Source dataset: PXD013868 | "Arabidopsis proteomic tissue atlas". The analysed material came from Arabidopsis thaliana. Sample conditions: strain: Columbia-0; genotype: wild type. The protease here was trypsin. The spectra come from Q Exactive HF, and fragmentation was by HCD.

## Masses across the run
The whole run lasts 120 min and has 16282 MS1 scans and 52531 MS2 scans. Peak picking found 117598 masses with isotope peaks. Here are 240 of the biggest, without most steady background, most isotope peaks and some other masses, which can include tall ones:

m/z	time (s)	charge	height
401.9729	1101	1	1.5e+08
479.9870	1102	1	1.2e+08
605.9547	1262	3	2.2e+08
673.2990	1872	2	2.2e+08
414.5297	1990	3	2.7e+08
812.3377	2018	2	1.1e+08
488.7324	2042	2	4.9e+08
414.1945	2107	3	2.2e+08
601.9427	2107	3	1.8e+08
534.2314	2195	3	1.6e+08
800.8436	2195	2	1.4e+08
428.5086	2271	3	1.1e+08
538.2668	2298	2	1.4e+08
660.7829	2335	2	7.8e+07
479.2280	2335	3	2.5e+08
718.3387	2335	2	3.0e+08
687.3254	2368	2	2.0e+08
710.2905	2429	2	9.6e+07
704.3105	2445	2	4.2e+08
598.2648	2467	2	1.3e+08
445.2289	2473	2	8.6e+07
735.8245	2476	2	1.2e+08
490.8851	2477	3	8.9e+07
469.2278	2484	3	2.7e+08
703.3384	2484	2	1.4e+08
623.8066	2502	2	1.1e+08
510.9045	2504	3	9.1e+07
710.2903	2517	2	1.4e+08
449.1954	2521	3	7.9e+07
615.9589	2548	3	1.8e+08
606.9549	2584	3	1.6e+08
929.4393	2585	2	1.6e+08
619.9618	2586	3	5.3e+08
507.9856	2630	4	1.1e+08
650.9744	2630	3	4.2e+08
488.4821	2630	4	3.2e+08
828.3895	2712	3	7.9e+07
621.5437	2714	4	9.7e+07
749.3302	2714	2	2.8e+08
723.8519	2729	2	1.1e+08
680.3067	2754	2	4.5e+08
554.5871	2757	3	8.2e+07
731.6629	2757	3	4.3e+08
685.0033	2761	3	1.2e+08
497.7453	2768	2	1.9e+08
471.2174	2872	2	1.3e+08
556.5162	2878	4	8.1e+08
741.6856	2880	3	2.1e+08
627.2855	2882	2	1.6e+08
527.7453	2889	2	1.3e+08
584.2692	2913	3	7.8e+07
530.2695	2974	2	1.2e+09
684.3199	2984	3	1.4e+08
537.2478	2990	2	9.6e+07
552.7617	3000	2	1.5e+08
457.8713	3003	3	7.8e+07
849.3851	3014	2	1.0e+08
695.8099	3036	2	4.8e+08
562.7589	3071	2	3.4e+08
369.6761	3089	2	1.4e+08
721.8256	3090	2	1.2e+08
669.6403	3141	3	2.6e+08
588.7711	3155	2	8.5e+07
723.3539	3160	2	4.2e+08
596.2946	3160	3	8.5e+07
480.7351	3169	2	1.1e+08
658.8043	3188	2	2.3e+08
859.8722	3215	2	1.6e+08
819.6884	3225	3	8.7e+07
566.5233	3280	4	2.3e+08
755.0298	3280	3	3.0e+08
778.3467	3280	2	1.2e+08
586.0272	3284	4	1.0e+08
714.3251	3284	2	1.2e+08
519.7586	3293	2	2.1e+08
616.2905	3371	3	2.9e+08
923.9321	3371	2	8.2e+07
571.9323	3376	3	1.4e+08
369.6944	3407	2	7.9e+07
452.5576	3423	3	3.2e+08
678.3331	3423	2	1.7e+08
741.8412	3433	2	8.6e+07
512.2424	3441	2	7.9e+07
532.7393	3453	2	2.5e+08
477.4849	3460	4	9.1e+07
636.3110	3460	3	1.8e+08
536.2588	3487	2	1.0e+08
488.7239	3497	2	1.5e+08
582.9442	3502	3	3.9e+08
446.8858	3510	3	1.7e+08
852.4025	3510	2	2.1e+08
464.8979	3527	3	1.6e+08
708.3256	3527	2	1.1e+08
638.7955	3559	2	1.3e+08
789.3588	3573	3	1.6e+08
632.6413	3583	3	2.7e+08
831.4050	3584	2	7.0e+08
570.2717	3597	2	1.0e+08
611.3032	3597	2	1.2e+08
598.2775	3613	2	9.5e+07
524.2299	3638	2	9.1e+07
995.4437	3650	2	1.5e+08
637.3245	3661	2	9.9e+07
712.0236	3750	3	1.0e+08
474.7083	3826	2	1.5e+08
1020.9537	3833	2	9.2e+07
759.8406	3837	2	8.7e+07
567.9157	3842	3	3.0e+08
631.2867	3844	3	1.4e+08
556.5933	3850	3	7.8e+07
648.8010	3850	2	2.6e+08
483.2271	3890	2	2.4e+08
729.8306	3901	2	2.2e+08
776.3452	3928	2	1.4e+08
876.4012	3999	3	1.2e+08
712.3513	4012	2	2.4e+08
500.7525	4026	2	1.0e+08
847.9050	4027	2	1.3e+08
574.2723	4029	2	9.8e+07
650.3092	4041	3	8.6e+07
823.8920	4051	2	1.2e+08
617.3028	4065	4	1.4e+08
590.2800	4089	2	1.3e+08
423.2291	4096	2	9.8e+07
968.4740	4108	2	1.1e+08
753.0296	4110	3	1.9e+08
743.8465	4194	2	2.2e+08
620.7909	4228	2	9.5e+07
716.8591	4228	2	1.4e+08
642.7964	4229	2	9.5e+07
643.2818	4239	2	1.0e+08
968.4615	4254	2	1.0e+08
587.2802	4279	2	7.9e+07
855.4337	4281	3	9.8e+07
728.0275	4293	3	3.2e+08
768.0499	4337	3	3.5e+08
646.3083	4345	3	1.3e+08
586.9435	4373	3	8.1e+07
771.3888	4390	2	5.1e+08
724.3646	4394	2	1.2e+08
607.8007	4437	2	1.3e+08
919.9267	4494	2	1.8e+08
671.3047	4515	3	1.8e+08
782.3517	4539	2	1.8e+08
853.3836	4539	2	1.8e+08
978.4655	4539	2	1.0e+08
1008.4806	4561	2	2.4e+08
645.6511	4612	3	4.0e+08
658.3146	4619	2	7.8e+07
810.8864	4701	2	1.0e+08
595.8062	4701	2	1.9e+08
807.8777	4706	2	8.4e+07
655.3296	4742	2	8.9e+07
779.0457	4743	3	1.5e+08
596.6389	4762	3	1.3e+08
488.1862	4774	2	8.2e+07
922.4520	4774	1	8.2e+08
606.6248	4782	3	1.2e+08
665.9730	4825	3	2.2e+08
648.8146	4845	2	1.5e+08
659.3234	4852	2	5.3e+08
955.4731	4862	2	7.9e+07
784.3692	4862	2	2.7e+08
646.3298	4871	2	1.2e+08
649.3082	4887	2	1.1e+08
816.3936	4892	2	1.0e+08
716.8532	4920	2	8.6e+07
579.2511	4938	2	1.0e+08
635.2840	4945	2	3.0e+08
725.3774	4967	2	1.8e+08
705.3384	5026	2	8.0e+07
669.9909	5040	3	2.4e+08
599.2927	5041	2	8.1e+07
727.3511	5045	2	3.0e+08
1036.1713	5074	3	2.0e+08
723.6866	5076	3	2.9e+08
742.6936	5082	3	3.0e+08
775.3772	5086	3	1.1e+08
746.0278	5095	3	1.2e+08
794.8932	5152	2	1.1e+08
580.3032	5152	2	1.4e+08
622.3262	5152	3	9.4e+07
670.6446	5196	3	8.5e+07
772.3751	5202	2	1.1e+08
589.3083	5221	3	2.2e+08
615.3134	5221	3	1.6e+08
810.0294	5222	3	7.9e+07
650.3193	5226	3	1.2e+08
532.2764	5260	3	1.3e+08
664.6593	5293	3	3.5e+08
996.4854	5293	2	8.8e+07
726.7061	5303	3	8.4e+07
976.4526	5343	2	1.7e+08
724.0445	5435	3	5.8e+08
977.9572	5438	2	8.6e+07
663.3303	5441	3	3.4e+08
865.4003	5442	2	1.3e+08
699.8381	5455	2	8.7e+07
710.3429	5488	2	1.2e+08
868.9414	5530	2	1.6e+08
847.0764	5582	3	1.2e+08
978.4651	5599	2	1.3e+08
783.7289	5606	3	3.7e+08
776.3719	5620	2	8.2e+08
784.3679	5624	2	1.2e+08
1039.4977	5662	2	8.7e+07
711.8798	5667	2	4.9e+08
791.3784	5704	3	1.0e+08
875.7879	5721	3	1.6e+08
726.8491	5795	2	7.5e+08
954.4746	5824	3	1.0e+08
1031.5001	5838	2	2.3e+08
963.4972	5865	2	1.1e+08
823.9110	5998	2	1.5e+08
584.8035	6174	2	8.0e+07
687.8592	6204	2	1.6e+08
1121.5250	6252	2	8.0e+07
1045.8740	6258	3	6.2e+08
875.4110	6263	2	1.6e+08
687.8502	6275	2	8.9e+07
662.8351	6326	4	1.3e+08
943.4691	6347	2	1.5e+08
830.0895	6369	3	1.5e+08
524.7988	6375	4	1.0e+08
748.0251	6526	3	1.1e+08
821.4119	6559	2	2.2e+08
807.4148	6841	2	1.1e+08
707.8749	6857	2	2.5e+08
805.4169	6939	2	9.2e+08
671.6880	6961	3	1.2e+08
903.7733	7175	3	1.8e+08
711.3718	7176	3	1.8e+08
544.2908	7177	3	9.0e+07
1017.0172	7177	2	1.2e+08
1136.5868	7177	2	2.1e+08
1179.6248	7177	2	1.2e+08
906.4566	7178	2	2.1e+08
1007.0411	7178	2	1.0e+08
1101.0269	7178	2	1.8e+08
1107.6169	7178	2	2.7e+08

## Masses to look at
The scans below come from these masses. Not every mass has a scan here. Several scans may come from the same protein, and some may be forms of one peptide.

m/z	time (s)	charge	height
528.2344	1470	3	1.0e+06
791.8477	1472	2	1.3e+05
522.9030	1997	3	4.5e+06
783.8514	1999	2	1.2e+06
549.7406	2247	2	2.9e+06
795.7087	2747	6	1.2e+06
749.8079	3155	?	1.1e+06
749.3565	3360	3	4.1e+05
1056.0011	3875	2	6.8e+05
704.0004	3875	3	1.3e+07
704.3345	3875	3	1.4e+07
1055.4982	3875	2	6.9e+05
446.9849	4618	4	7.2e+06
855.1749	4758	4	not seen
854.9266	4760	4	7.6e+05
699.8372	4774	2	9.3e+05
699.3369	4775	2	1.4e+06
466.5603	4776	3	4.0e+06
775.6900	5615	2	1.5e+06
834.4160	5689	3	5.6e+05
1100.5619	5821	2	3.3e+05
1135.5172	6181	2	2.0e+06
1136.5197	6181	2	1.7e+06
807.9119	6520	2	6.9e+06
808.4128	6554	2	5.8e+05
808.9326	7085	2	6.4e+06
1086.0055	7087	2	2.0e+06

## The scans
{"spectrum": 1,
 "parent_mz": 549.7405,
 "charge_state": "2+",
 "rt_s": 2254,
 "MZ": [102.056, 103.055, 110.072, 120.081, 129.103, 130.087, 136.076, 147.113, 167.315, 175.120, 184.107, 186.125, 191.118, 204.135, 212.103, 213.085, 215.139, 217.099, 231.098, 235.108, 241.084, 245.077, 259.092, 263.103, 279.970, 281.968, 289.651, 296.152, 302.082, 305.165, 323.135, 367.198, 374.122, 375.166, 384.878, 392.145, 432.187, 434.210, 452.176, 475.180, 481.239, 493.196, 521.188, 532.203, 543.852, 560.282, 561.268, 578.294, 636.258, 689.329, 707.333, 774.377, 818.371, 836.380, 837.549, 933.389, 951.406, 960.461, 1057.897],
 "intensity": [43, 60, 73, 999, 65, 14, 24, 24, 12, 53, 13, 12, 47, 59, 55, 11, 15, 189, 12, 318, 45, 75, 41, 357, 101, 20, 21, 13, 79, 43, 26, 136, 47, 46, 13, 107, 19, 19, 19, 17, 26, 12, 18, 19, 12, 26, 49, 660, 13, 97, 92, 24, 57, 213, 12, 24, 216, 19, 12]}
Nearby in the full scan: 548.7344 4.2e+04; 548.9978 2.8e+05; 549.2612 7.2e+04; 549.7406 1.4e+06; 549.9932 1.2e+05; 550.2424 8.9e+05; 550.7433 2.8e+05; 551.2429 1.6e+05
Possible identities:
1. FDEEPNYGK, 0.99
Marked peaks: 102.056: immonium E, 120.081: immonium F, 129.103: y1-H2O, 130.087: y1-NH3, 136.076: immonium Y, 147.113: y1, 184.107: PN-CO internal, 186.125: y2-H2O, 204.135: y2, 212.103: PN internal, 231.098: EE-CO internal, 235.108: a2, 241.084: EE-H2O internal, 245.077: DE internal, 259.092: EE internal, 263.103: b2, 289.651: y5²⁺, 367.198: y3, 374.122: DEE internal, 375.166: PNY internal, 392.145: b3, 432.187: PNYG internal, 481.239: y4, 493.196: a4, 521.188: b4, 561.268: y5-NH3, 578.294: y5, 689.329: y6-H2O, 707.333: y6, 818.371: y7-H2O, 836.380: y7, 933.389: y8-H2O, 951.406: y8

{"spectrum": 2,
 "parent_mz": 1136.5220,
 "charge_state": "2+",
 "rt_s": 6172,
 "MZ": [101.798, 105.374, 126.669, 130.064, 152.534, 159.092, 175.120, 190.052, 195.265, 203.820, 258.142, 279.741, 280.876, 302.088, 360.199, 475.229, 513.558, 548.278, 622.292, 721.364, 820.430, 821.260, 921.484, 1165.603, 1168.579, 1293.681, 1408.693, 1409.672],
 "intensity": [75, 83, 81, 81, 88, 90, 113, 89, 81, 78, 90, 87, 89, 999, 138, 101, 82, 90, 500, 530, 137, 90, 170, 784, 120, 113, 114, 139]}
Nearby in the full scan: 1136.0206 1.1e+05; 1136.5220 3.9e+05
Possible identities:
1. FGDWNNQDQPFTVVFDNAR as its M+2 isotope, 0.95
Marked peaks: 159.092: immonium W, 175.120: y1, 360.199: y3, 475.229: y4, 622.292: y5, 721.364: y6, 820.430: y7, 921.484: y8, 1165.603: y10, 1293.681: y11, 1408.693: y12

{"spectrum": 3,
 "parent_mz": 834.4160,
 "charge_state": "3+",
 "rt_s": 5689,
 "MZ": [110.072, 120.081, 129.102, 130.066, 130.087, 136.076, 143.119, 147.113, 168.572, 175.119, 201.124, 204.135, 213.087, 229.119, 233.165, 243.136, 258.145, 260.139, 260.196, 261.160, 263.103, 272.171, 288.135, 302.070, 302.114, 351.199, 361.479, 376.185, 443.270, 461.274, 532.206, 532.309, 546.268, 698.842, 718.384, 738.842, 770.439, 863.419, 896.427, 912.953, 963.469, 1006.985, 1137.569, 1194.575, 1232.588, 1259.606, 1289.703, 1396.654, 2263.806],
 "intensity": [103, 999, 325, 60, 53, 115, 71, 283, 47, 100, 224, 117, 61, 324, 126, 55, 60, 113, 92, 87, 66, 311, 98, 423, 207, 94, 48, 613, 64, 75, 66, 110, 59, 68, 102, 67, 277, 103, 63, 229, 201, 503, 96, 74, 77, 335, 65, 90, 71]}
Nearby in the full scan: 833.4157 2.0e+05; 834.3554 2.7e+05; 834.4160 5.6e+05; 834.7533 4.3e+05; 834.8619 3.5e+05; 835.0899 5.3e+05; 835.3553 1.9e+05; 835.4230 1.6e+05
Possible identities:
1. LDFLSTVTEVHPSLDEAN[Deamidated]GVQTK, 0.95
Marked peaks: 110.072: immonium H, 120.081: immonium F, 129.102: y1-H2O, 130.087: y1-NH3, 147.113: y1, 201.124: a2, 229.119: b2, 233.165: FL-CO internal, 258.145: y5-NH3²⁺, 261.160: FL internal, 263.103: DF internal, 376.185: b3, 532.309: y5, 698.842: y13²⁺, 718.384: y7, 863.419: y16²⁺, 912.953: y17²⁺, 963.469: y18²⁺, 1006.985: y19²⁺, 1194.575: y22²⁺, 1259.606: y12, 1396.654: y13

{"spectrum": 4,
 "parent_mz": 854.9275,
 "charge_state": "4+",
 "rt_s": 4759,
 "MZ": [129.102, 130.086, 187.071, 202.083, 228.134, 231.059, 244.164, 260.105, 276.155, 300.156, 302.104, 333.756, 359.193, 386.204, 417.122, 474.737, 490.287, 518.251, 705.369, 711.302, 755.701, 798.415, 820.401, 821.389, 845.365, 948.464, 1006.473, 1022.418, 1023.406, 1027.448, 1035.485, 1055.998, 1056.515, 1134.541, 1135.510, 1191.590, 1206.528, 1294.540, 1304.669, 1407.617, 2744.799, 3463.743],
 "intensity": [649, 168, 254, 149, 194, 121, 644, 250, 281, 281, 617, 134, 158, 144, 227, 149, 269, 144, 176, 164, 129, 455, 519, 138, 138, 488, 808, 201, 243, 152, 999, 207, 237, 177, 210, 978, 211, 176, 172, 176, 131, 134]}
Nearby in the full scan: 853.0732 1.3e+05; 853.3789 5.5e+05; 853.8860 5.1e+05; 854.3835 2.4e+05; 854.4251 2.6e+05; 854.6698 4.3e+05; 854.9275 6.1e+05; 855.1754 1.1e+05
Possible identities:
1. DLKEGENVKVDAPSIADDDVLGVSQDSQTLEK as its M+2 isotope, 0.90
Marked peaks: 129.102: y1-H2O, 130.086: y1-NH3, 187.071: EG internal, 231.059: DD internal, 276.155: y2, 300.156: IAD internal, 417.122: ADDD internal, 474.737: y8²⁺, 490.287: y4, 518.251: y9²⁺, 705.369: y6, 798.415: b15²⁺, 820.401: y7, 948.464: y8, 1006.473: b19²⁺, 1035.485: y9, 1055.998: b20²⁺, 1191.590: y11, 1304.669: y12

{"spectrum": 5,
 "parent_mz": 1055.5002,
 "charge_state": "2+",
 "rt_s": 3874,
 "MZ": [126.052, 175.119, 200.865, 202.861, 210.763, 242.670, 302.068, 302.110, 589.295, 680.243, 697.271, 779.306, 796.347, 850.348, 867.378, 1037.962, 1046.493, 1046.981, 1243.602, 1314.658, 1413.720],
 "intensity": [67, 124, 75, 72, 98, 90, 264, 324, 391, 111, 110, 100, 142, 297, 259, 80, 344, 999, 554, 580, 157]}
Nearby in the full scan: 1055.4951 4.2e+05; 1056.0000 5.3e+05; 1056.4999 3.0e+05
Possible identities:
1. QC[Carbamidomethyl]AEAHVAPSIIEDGEIDR, 0.90
Marked peaks: 175.119: y1, 589.295: y5, 680.243: b6-NH3, 697.271: b6, 779.306: b7-NH3, 796.347: b7, 850.348: b8-NH3, 867.378: b8, 1046.493: prec-H2O²⁺, 1046.981: prec-NH3²⁺, 1243.602: y11, 1314.658: y12, 1413.720: y13

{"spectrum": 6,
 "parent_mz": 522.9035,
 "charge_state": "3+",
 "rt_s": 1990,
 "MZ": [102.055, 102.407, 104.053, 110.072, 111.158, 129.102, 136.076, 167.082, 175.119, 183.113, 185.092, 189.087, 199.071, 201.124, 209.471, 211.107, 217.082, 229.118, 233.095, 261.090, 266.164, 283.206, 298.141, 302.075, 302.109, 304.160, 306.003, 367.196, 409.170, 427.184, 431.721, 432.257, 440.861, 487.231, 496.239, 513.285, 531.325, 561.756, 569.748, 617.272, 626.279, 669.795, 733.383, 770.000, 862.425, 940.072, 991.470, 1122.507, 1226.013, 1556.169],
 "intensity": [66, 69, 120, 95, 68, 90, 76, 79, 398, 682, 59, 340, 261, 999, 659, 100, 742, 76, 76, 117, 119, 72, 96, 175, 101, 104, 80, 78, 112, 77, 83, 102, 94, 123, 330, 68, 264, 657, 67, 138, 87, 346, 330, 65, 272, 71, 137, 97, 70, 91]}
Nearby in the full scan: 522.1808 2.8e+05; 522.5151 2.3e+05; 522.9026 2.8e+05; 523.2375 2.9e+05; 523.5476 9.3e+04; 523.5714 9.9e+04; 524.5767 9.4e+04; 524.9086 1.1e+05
Possible identities:
1. EVSEMEESDVKER, 0.99
Marked peaks: 102.055: a1, 104.053: immonium M, 175.119: y1, 189.087: SE-CO internal, 199.071: SE-H2O internal, 201.124: a2, 211.107: b2-H2O, 217.082: SE internal, 229.118: b2, 233.095: EM-CO internal, 261.090: EM internal, 266.164: y4²⁺, 298.141: b3-H2O, 304.160: y2, 367.196: y6²⁺, 427.184: b4-H2O, 431.721: y7²⁺, 432.257: y3, 487.231: y8-H2O²⁺, 496.239: y8²⁺, 531.325: y4, 561.756: y9²⁺, 617.272: y10-H2O²⁺, 626.279: y10²⁺, 669.795: y11²⁺, 733.383: y6, 862.425: y7, 991.470: y8, 1122.507: y9

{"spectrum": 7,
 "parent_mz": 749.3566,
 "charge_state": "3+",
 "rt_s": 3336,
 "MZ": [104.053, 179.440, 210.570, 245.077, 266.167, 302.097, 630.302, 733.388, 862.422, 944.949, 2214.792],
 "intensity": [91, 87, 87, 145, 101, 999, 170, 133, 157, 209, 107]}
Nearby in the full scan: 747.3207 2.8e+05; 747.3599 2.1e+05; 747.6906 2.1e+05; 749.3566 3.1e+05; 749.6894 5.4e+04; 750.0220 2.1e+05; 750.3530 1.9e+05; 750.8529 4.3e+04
Compared with scan 6, the neutral mass is about 679.36 Da heavier. Shared peaks include scan 6's y4²⁺, y6 and y7.
Possible identities:
1. EDIPPKEVSEMEESDVKER, 0.90
Marked peaks: 104.053: immonium M, 245.077: b2, 266.167: y4²⁺, 630.302: y16³⁺, 733.388: y6, 862.422: y7, 944.949: y16²⁺

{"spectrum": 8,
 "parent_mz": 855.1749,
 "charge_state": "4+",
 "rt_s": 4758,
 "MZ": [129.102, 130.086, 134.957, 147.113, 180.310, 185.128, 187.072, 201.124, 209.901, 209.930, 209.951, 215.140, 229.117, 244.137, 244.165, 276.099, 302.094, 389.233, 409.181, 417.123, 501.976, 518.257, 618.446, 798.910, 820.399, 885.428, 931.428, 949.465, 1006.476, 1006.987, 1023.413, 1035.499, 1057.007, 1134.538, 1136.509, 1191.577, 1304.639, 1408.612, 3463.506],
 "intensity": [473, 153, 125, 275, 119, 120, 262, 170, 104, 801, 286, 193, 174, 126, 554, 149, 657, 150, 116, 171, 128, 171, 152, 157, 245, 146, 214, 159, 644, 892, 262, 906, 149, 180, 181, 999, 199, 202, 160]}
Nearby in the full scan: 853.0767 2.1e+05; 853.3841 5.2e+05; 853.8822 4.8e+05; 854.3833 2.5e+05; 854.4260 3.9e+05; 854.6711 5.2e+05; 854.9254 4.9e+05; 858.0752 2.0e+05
Possible identities:
1. DLKEGENVKVDAPSIADDDVLGVSQDSQTLEK as its M+3 isotope, 0.90
Marked peaks: 129.102: y1-H2O, 130.086: y1-NH3, 147.113: y1, 201.124: a2, 229.117: b2, 302.094: ADD internal, 389.233: y3, 417.123: ADDD internal, 518.257: y9²⁺, 820.399: y7, 885.428: b8, 931.428: y8-NH3, 1006.476: b19²⁺, 1006.987: b19²⁺ iso1, 1035.499: y9, 1191.577: y11

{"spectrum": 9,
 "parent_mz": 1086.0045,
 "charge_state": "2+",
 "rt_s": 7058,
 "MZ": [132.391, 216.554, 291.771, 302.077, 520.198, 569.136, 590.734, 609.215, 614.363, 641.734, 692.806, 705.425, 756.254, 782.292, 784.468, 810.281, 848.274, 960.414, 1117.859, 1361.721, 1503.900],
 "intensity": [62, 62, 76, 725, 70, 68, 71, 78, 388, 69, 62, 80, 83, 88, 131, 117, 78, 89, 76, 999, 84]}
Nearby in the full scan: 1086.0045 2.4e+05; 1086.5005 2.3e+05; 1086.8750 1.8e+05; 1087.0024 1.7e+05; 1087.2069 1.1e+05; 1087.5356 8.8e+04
Possible identities:
1. FDSGC[Carbamidomethyl]GWPAFFDGLPGAITR, 0.60
2. none of these, 0.40
Marked peaks: 614.363: y6, 782.292: a7, 784.468: y8, 810.281: b7, 1361.721: y13

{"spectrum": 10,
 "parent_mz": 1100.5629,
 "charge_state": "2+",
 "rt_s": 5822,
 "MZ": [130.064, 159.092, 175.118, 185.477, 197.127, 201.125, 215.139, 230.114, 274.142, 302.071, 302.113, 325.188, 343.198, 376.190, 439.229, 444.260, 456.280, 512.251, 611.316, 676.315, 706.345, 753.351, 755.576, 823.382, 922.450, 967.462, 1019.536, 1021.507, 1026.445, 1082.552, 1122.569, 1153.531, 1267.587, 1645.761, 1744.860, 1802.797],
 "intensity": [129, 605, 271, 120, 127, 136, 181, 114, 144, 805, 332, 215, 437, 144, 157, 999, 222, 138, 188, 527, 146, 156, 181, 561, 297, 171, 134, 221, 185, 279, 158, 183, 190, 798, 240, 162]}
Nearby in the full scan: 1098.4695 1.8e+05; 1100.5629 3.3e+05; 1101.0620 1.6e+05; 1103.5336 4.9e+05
Possible identities:
1. ITQLVGEDYVSSINELYTR, 0.90
Marked peaks: 175.118: y1, 197.127: b2-H2O, 215.139: b2, 325.188: b3-H2O, 343.198: b3, 439.229: y3, 456.280: b4, 823.382: y14²⁺, 1082.552: y9, 1645.761: y14, 1744.860: y15

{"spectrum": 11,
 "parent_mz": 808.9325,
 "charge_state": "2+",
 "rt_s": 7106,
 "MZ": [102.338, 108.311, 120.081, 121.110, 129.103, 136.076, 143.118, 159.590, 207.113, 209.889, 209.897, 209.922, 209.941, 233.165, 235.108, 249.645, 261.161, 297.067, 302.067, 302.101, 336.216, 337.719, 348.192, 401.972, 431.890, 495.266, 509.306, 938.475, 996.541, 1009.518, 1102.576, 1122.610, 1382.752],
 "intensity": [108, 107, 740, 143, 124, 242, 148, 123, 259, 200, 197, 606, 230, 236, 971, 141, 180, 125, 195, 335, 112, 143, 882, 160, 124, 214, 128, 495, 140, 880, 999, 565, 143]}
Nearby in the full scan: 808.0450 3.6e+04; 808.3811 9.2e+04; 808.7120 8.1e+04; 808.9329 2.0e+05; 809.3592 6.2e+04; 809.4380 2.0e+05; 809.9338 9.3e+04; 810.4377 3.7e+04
Possible identities:
1. YALFLATLDSEFVK, 0.90
Marked peaks: 120.081: immonium F, 129.103: y1-H2O, 136.076: immonium Y, 207.113: a2, 233.165: LF-CO internal, 235.108: b2, 261.161: LF internal, 348.192: b3, 495.266: b4, 938.475: y8, 1009.518: y9, 1122.610: y10, 1382.752: y12

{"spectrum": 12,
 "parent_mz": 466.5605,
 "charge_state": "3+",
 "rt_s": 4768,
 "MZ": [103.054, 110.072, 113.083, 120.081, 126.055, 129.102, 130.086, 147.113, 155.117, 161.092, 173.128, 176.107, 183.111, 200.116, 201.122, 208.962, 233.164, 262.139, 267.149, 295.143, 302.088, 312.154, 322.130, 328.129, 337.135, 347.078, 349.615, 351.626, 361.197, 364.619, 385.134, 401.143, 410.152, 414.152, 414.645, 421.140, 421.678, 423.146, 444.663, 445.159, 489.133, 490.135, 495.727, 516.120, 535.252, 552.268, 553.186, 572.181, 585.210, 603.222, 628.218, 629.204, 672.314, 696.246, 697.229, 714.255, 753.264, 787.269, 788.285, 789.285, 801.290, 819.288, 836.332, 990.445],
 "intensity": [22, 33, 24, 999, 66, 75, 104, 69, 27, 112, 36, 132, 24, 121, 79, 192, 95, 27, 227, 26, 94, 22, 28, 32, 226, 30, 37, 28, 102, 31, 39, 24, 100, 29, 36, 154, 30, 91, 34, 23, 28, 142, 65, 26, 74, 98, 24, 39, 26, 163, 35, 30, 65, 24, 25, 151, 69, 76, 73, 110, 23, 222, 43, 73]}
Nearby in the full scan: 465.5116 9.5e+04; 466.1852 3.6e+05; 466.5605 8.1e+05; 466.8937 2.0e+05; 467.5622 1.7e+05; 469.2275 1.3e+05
Possible identities:
1. FFLGNFHC[Carbamidomethyl]IDK, 0.99
Marked peaks: 110.072: immonium H, 120.081: immonium F, 129.102: y1-H2O, 130.086: y1-NH3, 147.113: y1, 262.139: y2, 267.149: a2, 295.143: b2, 495.727: y8²⁺, 535.252: y4, 552.268: y9²⁺, 672.314: y5, 990.445: y8

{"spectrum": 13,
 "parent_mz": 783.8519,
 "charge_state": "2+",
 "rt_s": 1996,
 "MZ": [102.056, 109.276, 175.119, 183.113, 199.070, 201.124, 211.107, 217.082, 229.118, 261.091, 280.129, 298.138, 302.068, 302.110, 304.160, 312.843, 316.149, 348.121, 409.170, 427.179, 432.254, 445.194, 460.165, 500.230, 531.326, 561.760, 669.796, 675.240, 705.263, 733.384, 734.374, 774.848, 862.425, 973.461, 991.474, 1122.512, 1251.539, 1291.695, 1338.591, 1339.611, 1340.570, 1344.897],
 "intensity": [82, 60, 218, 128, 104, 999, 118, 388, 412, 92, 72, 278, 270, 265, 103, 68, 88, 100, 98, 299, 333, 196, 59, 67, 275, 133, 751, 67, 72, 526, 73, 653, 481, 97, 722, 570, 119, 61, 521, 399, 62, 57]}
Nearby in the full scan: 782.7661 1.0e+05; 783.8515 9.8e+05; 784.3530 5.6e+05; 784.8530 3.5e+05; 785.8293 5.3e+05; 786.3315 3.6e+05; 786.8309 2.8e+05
Same neutral mass as scan 6, at another charge and at about the same time. Shared peaks include scan 6's y3, y4, y6, y7, y8, y9, y9²⁺ and y11²⁺.
Possible identities:
1. EVSEMEESDVKER, 0.99
Marked peaks: 102.056: a1, 175.119: y1, 199.070: SE-H2O internal, 201.124: a2, 211.107: b2-H2O, 217.082: SE internal, 229.118: b2, 261.091: EM internal, 298.138: b3-H2O, 304.160: y2, 316.149: b3, 348.121: SEM internal, 427.179: b4-H2O, 432.254: y3, 445.194: b4, 531.326: y4, 561.760: y9²⁺, 669.796: y11²⁺, 705.263: b6, 733.384: y6, 774.848: prec-H2O²⁺, 862.425: y7, 973.461: y8-H2O, 991.474: y8, 1122.512: y9, 1251.539: y10, 1338.591: y11

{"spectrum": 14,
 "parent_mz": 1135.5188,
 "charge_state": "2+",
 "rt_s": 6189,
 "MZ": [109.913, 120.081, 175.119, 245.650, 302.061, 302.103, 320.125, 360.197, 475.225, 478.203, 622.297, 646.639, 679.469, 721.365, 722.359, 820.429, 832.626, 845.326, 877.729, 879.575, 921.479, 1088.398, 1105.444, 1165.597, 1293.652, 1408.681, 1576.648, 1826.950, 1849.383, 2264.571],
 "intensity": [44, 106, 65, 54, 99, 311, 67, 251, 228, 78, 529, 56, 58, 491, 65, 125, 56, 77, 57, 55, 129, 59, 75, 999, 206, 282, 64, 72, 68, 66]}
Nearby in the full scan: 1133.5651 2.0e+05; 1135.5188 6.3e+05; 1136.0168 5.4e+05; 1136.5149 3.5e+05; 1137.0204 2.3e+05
Possible identities:
1. FGDWNNQDQPFTVVFDNAR, 0.99
Marked peaks: 120.081: immonium F, 175.119: y1, 320.125: b3, 360.197: y3, 475.225: y4, 622.297: y5, 721.365: y6, 820.429: y7, 845.326: b7-NH3, 921.479: y8, 1088.398: b9-NH3, 1105.444: b9, 1165.597: y10, 1293.652: y11, 1408.681: y12

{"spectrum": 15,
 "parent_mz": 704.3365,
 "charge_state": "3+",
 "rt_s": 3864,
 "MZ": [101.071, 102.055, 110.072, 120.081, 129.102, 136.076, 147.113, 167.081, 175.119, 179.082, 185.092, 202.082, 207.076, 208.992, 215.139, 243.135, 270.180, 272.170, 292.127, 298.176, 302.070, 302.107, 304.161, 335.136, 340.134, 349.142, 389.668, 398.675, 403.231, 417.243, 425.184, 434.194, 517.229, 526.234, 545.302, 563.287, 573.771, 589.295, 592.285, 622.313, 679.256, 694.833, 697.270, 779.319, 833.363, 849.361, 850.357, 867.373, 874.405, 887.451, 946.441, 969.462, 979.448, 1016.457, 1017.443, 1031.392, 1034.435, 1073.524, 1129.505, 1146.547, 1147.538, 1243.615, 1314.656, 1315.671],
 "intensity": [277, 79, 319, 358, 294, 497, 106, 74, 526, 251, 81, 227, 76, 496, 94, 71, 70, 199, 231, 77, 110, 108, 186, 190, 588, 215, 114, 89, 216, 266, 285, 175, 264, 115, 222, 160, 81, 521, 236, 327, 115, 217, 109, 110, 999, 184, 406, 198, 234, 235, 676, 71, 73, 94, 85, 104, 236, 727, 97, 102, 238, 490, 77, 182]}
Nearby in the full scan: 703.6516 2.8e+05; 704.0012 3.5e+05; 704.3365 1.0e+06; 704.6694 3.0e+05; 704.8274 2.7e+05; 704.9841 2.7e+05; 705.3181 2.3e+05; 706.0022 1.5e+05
Possible identities:
1. QC[Carbamidomethyl]AEAHVAPSIIEDGEIDR as its M+1 isotope, 0.99
Marked peaks: 101.071: a1, 102.055: immonium E, 110.072: immonium H, 167.081: PS-H2O internal, 175.119: y1, 185.092: PS internal, 215.139: IE-CO internal, 243.135: IE internal, 298.176: PSI internal, 340.134: b6-H2O²⁺, 349.142: b6²⁺, 389.668: b7-H2O²⁺, 398.675: b7²⁺, 403.231: y3, 425.184: b8-H2O²⁺, 434.194: b8²⁺, 517.229: b10-H2O²⁺, 526.234: b10²⁺, 573.771: b11-H2O²⁺, 589.295: y5, 622.313: y11²⁺, 679.256: b6-H2O, 694.833: b13-H2O²⁺, 697.270: b6, 779.319: b7-NH3, 833.363: y7, 849.361: b8-H2O, 850.357: b8-NH3, 867.373: b8, 946.441: y8, 1034.435: b10-NH3, 1146.547: y10, 1147.538: b11-NH3, 1243.615: y11, 1314.656: y12

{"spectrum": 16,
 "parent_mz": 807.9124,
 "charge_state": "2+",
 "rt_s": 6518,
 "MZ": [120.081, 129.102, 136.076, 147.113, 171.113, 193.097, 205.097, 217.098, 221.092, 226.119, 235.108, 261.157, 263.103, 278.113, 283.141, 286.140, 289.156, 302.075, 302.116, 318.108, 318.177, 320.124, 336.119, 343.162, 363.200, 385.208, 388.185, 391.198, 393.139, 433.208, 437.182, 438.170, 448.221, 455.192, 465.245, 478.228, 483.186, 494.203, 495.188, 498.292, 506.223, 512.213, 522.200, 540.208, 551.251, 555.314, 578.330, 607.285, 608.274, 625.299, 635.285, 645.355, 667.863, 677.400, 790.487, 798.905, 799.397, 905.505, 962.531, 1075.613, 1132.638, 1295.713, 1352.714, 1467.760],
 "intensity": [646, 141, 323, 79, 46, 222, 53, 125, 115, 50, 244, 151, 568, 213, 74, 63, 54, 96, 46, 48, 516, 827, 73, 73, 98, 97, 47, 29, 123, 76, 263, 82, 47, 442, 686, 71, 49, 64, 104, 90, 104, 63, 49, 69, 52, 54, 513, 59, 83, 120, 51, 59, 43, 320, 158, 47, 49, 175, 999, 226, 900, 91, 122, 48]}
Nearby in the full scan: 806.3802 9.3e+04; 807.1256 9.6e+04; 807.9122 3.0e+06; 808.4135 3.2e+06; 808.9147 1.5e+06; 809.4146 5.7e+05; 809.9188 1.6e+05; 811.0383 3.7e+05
Possible identities:
1. FDGYGLGDIVLFGNK, 0.99
Marked peaks: 120.081: immonium F, 129.102: y1-H2O, 136.076: immonium Y, 147.113: y1, 171.113: GL internal, 193.097: GY-CO internal, 205.097: FG internal, 221.092: GY internal, 235.108: a2, 261.157: y2, 263.103: b2, 278.113: GYG internal, 286.140: LGD internal, 302.116: b3-H2O, 318.177: y3, 320.124: b3, 336.119: DGY internal, 343.162: GLGD internal, 385.208: GDIV internal, 391.198: GYGL internal, 393.139: DGYG internal, 448.221: y4-NH3, 455.192: a4, 465.245: y4, 483.186: b4, 512.213: a5, 522.200: b5-H2O, 540.208: b5, 578.330: y5, 635.285: b6-H2O, 667.863: y13-H2O²⁺, 677.400: y6, 790.487: y7, 798.905: prec-H2O²⁺, 799.397: prec-NH3²⁺, 905.505: y8, 962.531: y9, 1075.613: y10, 1132.638: y11, 1295.713: y12, 1352.714: y13, 1467.760: y14

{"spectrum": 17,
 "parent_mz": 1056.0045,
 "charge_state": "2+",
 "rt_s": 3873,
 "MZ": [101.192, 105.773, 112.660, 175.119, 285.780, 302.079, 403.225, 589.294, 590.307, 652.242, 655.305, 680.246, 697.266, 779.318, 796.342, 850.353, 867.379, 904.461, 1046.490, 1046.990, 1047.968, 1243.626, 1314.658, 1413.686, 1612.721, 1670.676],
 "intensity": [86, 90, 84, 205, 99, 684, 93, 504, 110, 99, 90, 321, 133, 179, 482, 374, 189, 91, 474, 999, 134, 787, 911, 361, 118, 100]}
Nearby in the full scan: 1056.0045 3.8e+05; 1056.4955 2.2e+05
Possible identities:
1. QC[Carbamidomethyl]AEAHVAPSIIEDGEIDR as its M+1 isotope, 0.90
Marked peaks: 175.119: y1, 403.225: y3, 589.294: y5, 680.246: b6-NH3, 697.266: b6, 779.318: b7-NH3, 796.342: b7, 850.353: b8-NH3, 867.379: b8, 1046.490: prec-H2O²⁺, 1046.990: prec-NH3²⁺, 1243.626: y11, 1314.658: y12

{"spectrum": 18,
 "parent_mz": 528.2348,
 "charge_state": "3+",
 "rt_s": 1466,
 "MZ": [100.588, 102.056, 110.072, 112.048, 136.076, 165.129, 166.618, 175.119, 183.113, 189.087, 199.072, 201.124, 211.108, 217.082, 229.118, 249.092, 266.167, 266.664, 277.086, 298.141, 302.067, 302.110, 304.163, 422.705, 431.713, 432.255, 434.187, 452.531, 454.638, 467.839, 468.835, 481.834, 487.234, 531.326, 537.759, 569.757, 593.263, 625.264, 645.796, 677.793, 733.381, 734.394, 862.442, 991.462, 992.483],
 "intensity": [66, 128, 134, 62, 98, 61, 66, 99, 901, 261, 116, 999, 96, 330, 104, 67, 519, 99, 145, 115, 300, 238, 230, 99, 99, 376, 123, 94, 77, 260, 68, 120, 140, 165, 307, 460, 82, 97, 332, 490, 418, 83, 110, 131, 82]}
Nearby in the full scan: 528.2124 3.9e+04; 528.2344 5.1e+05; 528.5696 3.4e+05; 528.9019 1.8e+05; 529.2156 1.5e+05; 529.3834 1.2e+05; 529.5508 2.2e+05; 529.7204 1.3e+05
Relative to scan 13, the neutral mass is about 15.99 Da heavier. The peaks in common include scan 13's b2, y1, y2, y3, y4, y6, y7 and y8. Moved by the same mass, divided by the ion's charge: scan 13's y9²⁺ to 569.757, y11²⁺ to 677.793.
Possible identities:
1. EVSEM[Oxidation]EESDVKER, 0.99
Marked peaks: 102.056: a1, 175.119: y1, 189.087: SE-CO internal, 199.072: SE-H2O internal, 201.124: a2, 211.108: b2-H2O, 217.082: SE internal, 229.118: b2, 249.092: EM[Oxidation]-CO internal, 266.167: y4²⁺, 277.086: EM[Oxidation] internal, 298.141: b3-H2O, 304.163: y2, 422.705: y7-H2O²⁺, 431.713: y7²⁺, 432.255: y3, 487.234: y8-H2O²⁺, 531.326: y4, 537.759: y9-CH4SO²⁺, 569.757: y9²⁺, 625.264: y10-H2O²⁺, 645.796: y11-CH4SO²⁺, 677.793: y11²⁺, 733.381: y6, 862.442: y7, 991.462: y8

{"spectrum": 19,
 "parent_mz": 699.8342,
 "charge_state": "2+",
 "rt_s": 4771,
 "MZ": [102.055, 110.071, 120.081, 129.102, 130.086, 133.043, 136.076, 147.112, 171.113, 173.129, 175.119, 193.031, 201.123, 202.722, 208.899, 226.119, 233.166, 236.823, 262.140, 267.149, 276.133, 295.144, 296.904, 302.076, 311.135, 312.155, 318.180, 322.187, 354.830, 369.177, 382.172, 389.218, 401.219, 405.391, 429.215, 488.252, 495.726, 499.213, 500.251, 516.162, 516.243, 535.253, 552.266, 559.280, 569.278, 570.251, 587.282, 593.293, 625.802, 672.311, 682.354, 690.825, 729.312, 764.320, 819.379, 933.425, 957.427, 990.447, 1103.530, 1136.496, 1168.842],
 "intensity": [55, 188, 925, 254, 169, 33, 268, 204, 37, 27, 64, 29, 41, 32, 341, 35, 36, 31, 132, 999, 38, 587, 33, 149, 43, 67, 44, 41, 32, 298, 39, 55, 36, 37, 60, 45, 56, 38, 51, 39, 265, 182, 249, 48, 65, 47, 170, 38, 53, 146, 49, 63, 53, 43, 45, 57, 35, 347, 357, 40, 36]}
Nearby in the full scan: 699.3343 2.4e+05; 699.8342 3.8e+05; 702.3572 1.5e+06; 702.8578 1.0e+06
Possible identities:
1. FFLGNFHC[Carbamidomethyl]IDK as its M+1 isotope, 0.99
Marked peaks: 110.071: immonium H, 120.081: immonium F, 129.102: y1-H2O, 130.086: y1-NH3, 133.043: immonium C(cam), 147.112: y1, 171.113: LG internal, 262.140: y2, 267.149: a2, 295.144: b2, 318.180: FLG internal, 495.726: y8²⁺, 535.253: y4, 552.266: y9²⁺, 625.802: y10²⁺, 672.311: y5, 690.825: prec-NH3²⁺, 819.379: y6, 933.425: y7, 990.447: y8, 1103.530: y9

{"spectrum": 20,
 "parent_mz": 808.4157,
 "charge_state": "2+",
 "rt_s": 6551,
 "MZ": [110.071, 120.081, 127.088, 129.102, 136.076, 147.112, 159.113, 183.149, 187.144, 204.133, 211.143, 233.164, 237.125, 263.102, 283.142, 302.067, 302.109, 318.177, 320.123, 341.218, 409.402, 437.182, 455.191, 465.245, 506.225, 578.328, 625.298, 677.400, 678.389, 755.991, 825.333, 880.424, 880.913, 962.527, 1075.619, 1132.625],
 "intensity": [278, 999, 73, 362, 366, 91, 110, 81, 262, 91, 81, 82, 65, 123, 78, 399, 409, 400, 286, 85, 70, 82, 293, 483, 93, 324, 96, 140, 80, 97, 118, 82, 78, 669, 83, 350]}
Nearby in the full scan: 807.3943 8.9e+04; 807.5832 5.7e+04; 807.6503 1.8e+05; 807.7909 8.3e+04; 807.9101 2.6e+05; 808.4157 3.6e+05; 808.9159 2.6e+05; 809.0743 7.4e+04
Possible identities:
1. FDGYGLGDIVLFGNK as its M+1 isotope, 0.99
Marked peaks: 120.081: immonium F, 129.102: y1-H2O, 136.076: immonium Y, 147.112: y1, 263.102: b2, 302.109: b3-H2O, 318.177: y3, 320.123: b3, 465.245: y4, 578.328: y5, 677.400: y6, 825.333: b8, 962.527: y9, 1075.619: y10, 1132.625: y11

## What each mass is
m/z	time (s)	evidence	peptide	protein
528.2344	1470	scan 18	EVSEM[Oxidation]EESDVKER	F9H16.4
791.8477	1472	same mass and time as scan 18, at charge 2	EVSEM[Oxidation]EESDVKER	F9H16.4
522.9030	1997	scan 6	EVSEMEESDVKER	F9H16.4
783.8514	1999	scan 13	EVSEMEESDVKER	F9H16.4
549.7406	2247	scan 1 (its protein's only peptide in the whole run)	FDEEPNYGK	non-specific serine/threonine protein kinase (A0A7G2EPX0) (rests on one peptide)
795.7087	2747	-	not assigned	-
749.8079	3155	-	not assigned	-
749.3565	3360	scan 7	EDIPPKEVSEMEESDVKER	F9H16.4
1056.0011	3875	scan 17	QC[Carbamidomethyl]AEAHVAPSIIEDGEIDR as its M+1 isotope	F9H16.4
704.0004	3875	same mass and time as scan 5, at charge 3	QC[Carbamidomethyl]AEAHVAPSIIEDGEIDR	F9H16.4
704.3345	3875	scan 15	QC[Carbamidomethyl]AEAHVAPSIIEDGEIDR as its M+1 isotope	F9H16.4
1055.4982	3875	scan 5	QC[Carbamidomethyl]AEAHVAPSIIEDGEIDR	F9H16.4
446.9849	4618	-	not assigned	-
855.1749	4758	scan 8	DLKEGENVKVDAPSIADDDVLGVSQDSQTLEK as its M+3 isotope	F9H16.4
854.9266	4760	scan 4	DLKEGENVKVDAPSIADDDVLGVSQDSQTLEK as its M+2 isotope	F9H16.4
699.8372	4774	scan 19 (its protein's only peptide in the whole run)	FFLGNFHC[Carbamidomethyl]IDK as its M+1 isotope	Small nuclear ribonucleoprotein family protein (F4JQU9) (rests on one peptide)
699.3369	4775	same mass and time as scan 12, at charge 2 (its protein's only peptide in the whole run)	FFLGNFHC[Carbamidomethyl]IDK	Small nuclear ribonucleoprotein family protein (F4JQU9) (rests on one peptide)
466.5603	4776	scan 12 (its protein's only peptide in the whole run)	FFLGNFHC[Carbamidomethyl]IDK	Small nuclear ribonucleoprotein family protein (F4JQU9) (rests on one peptide)
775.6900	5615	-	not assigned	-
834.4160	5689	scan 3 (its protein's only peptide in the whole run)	LDFLSTVTEVHPSLDEAN[Deamidated]GVQTK	MAP65-2 (rests on one peptide)
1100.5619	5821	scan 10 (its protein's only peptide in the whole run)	ITQLVGEDYVSSINELYTR	At4g40080 (rests on one peptide)
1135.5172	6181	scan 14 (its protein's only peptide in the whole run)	FGDWNNQDQPFTVVFDNAR	hypothetical protein (A0A7G2EKP2) (rests on one peptide)
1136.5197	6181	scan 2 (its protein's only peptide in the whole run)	FGDWNNQDQPFTVVFDNAR as its M+2 isotope	hypothetical protein (A0A7G2EKP2) (rests on one peptide)
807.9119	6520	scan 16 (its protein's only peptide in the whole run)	FDGYGLGDIVLFGNK	F1E22.16 (Q9SHX6) (rests on one peptide)
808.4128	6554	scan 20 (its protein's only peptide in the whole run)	FDGYGLGDIVLFGNK as its M+1 isotope	F1E22.16 (Q9SHX6) (rests on one peptide)
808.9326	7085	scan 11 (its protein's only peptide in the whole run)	YALFLATLDSEFVK	GGP1 (rests on one peptide)
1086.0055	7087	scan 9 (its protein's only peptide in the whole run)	FDSGC[Carbamidomethyl]GWPAFFDGLPGAITR (uncertain)	MSRB2, if the peptide is right (rests on one peptide)

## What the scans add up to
- Scans 4, 5, 6, 7, 8, 13, 15, 17 and 18: 4 peptides of F9H16.4 protein (F9H16.4, Q9SYP0). These scans cover residues 88-119, 638-656 and 676-694 of its 1498 residues.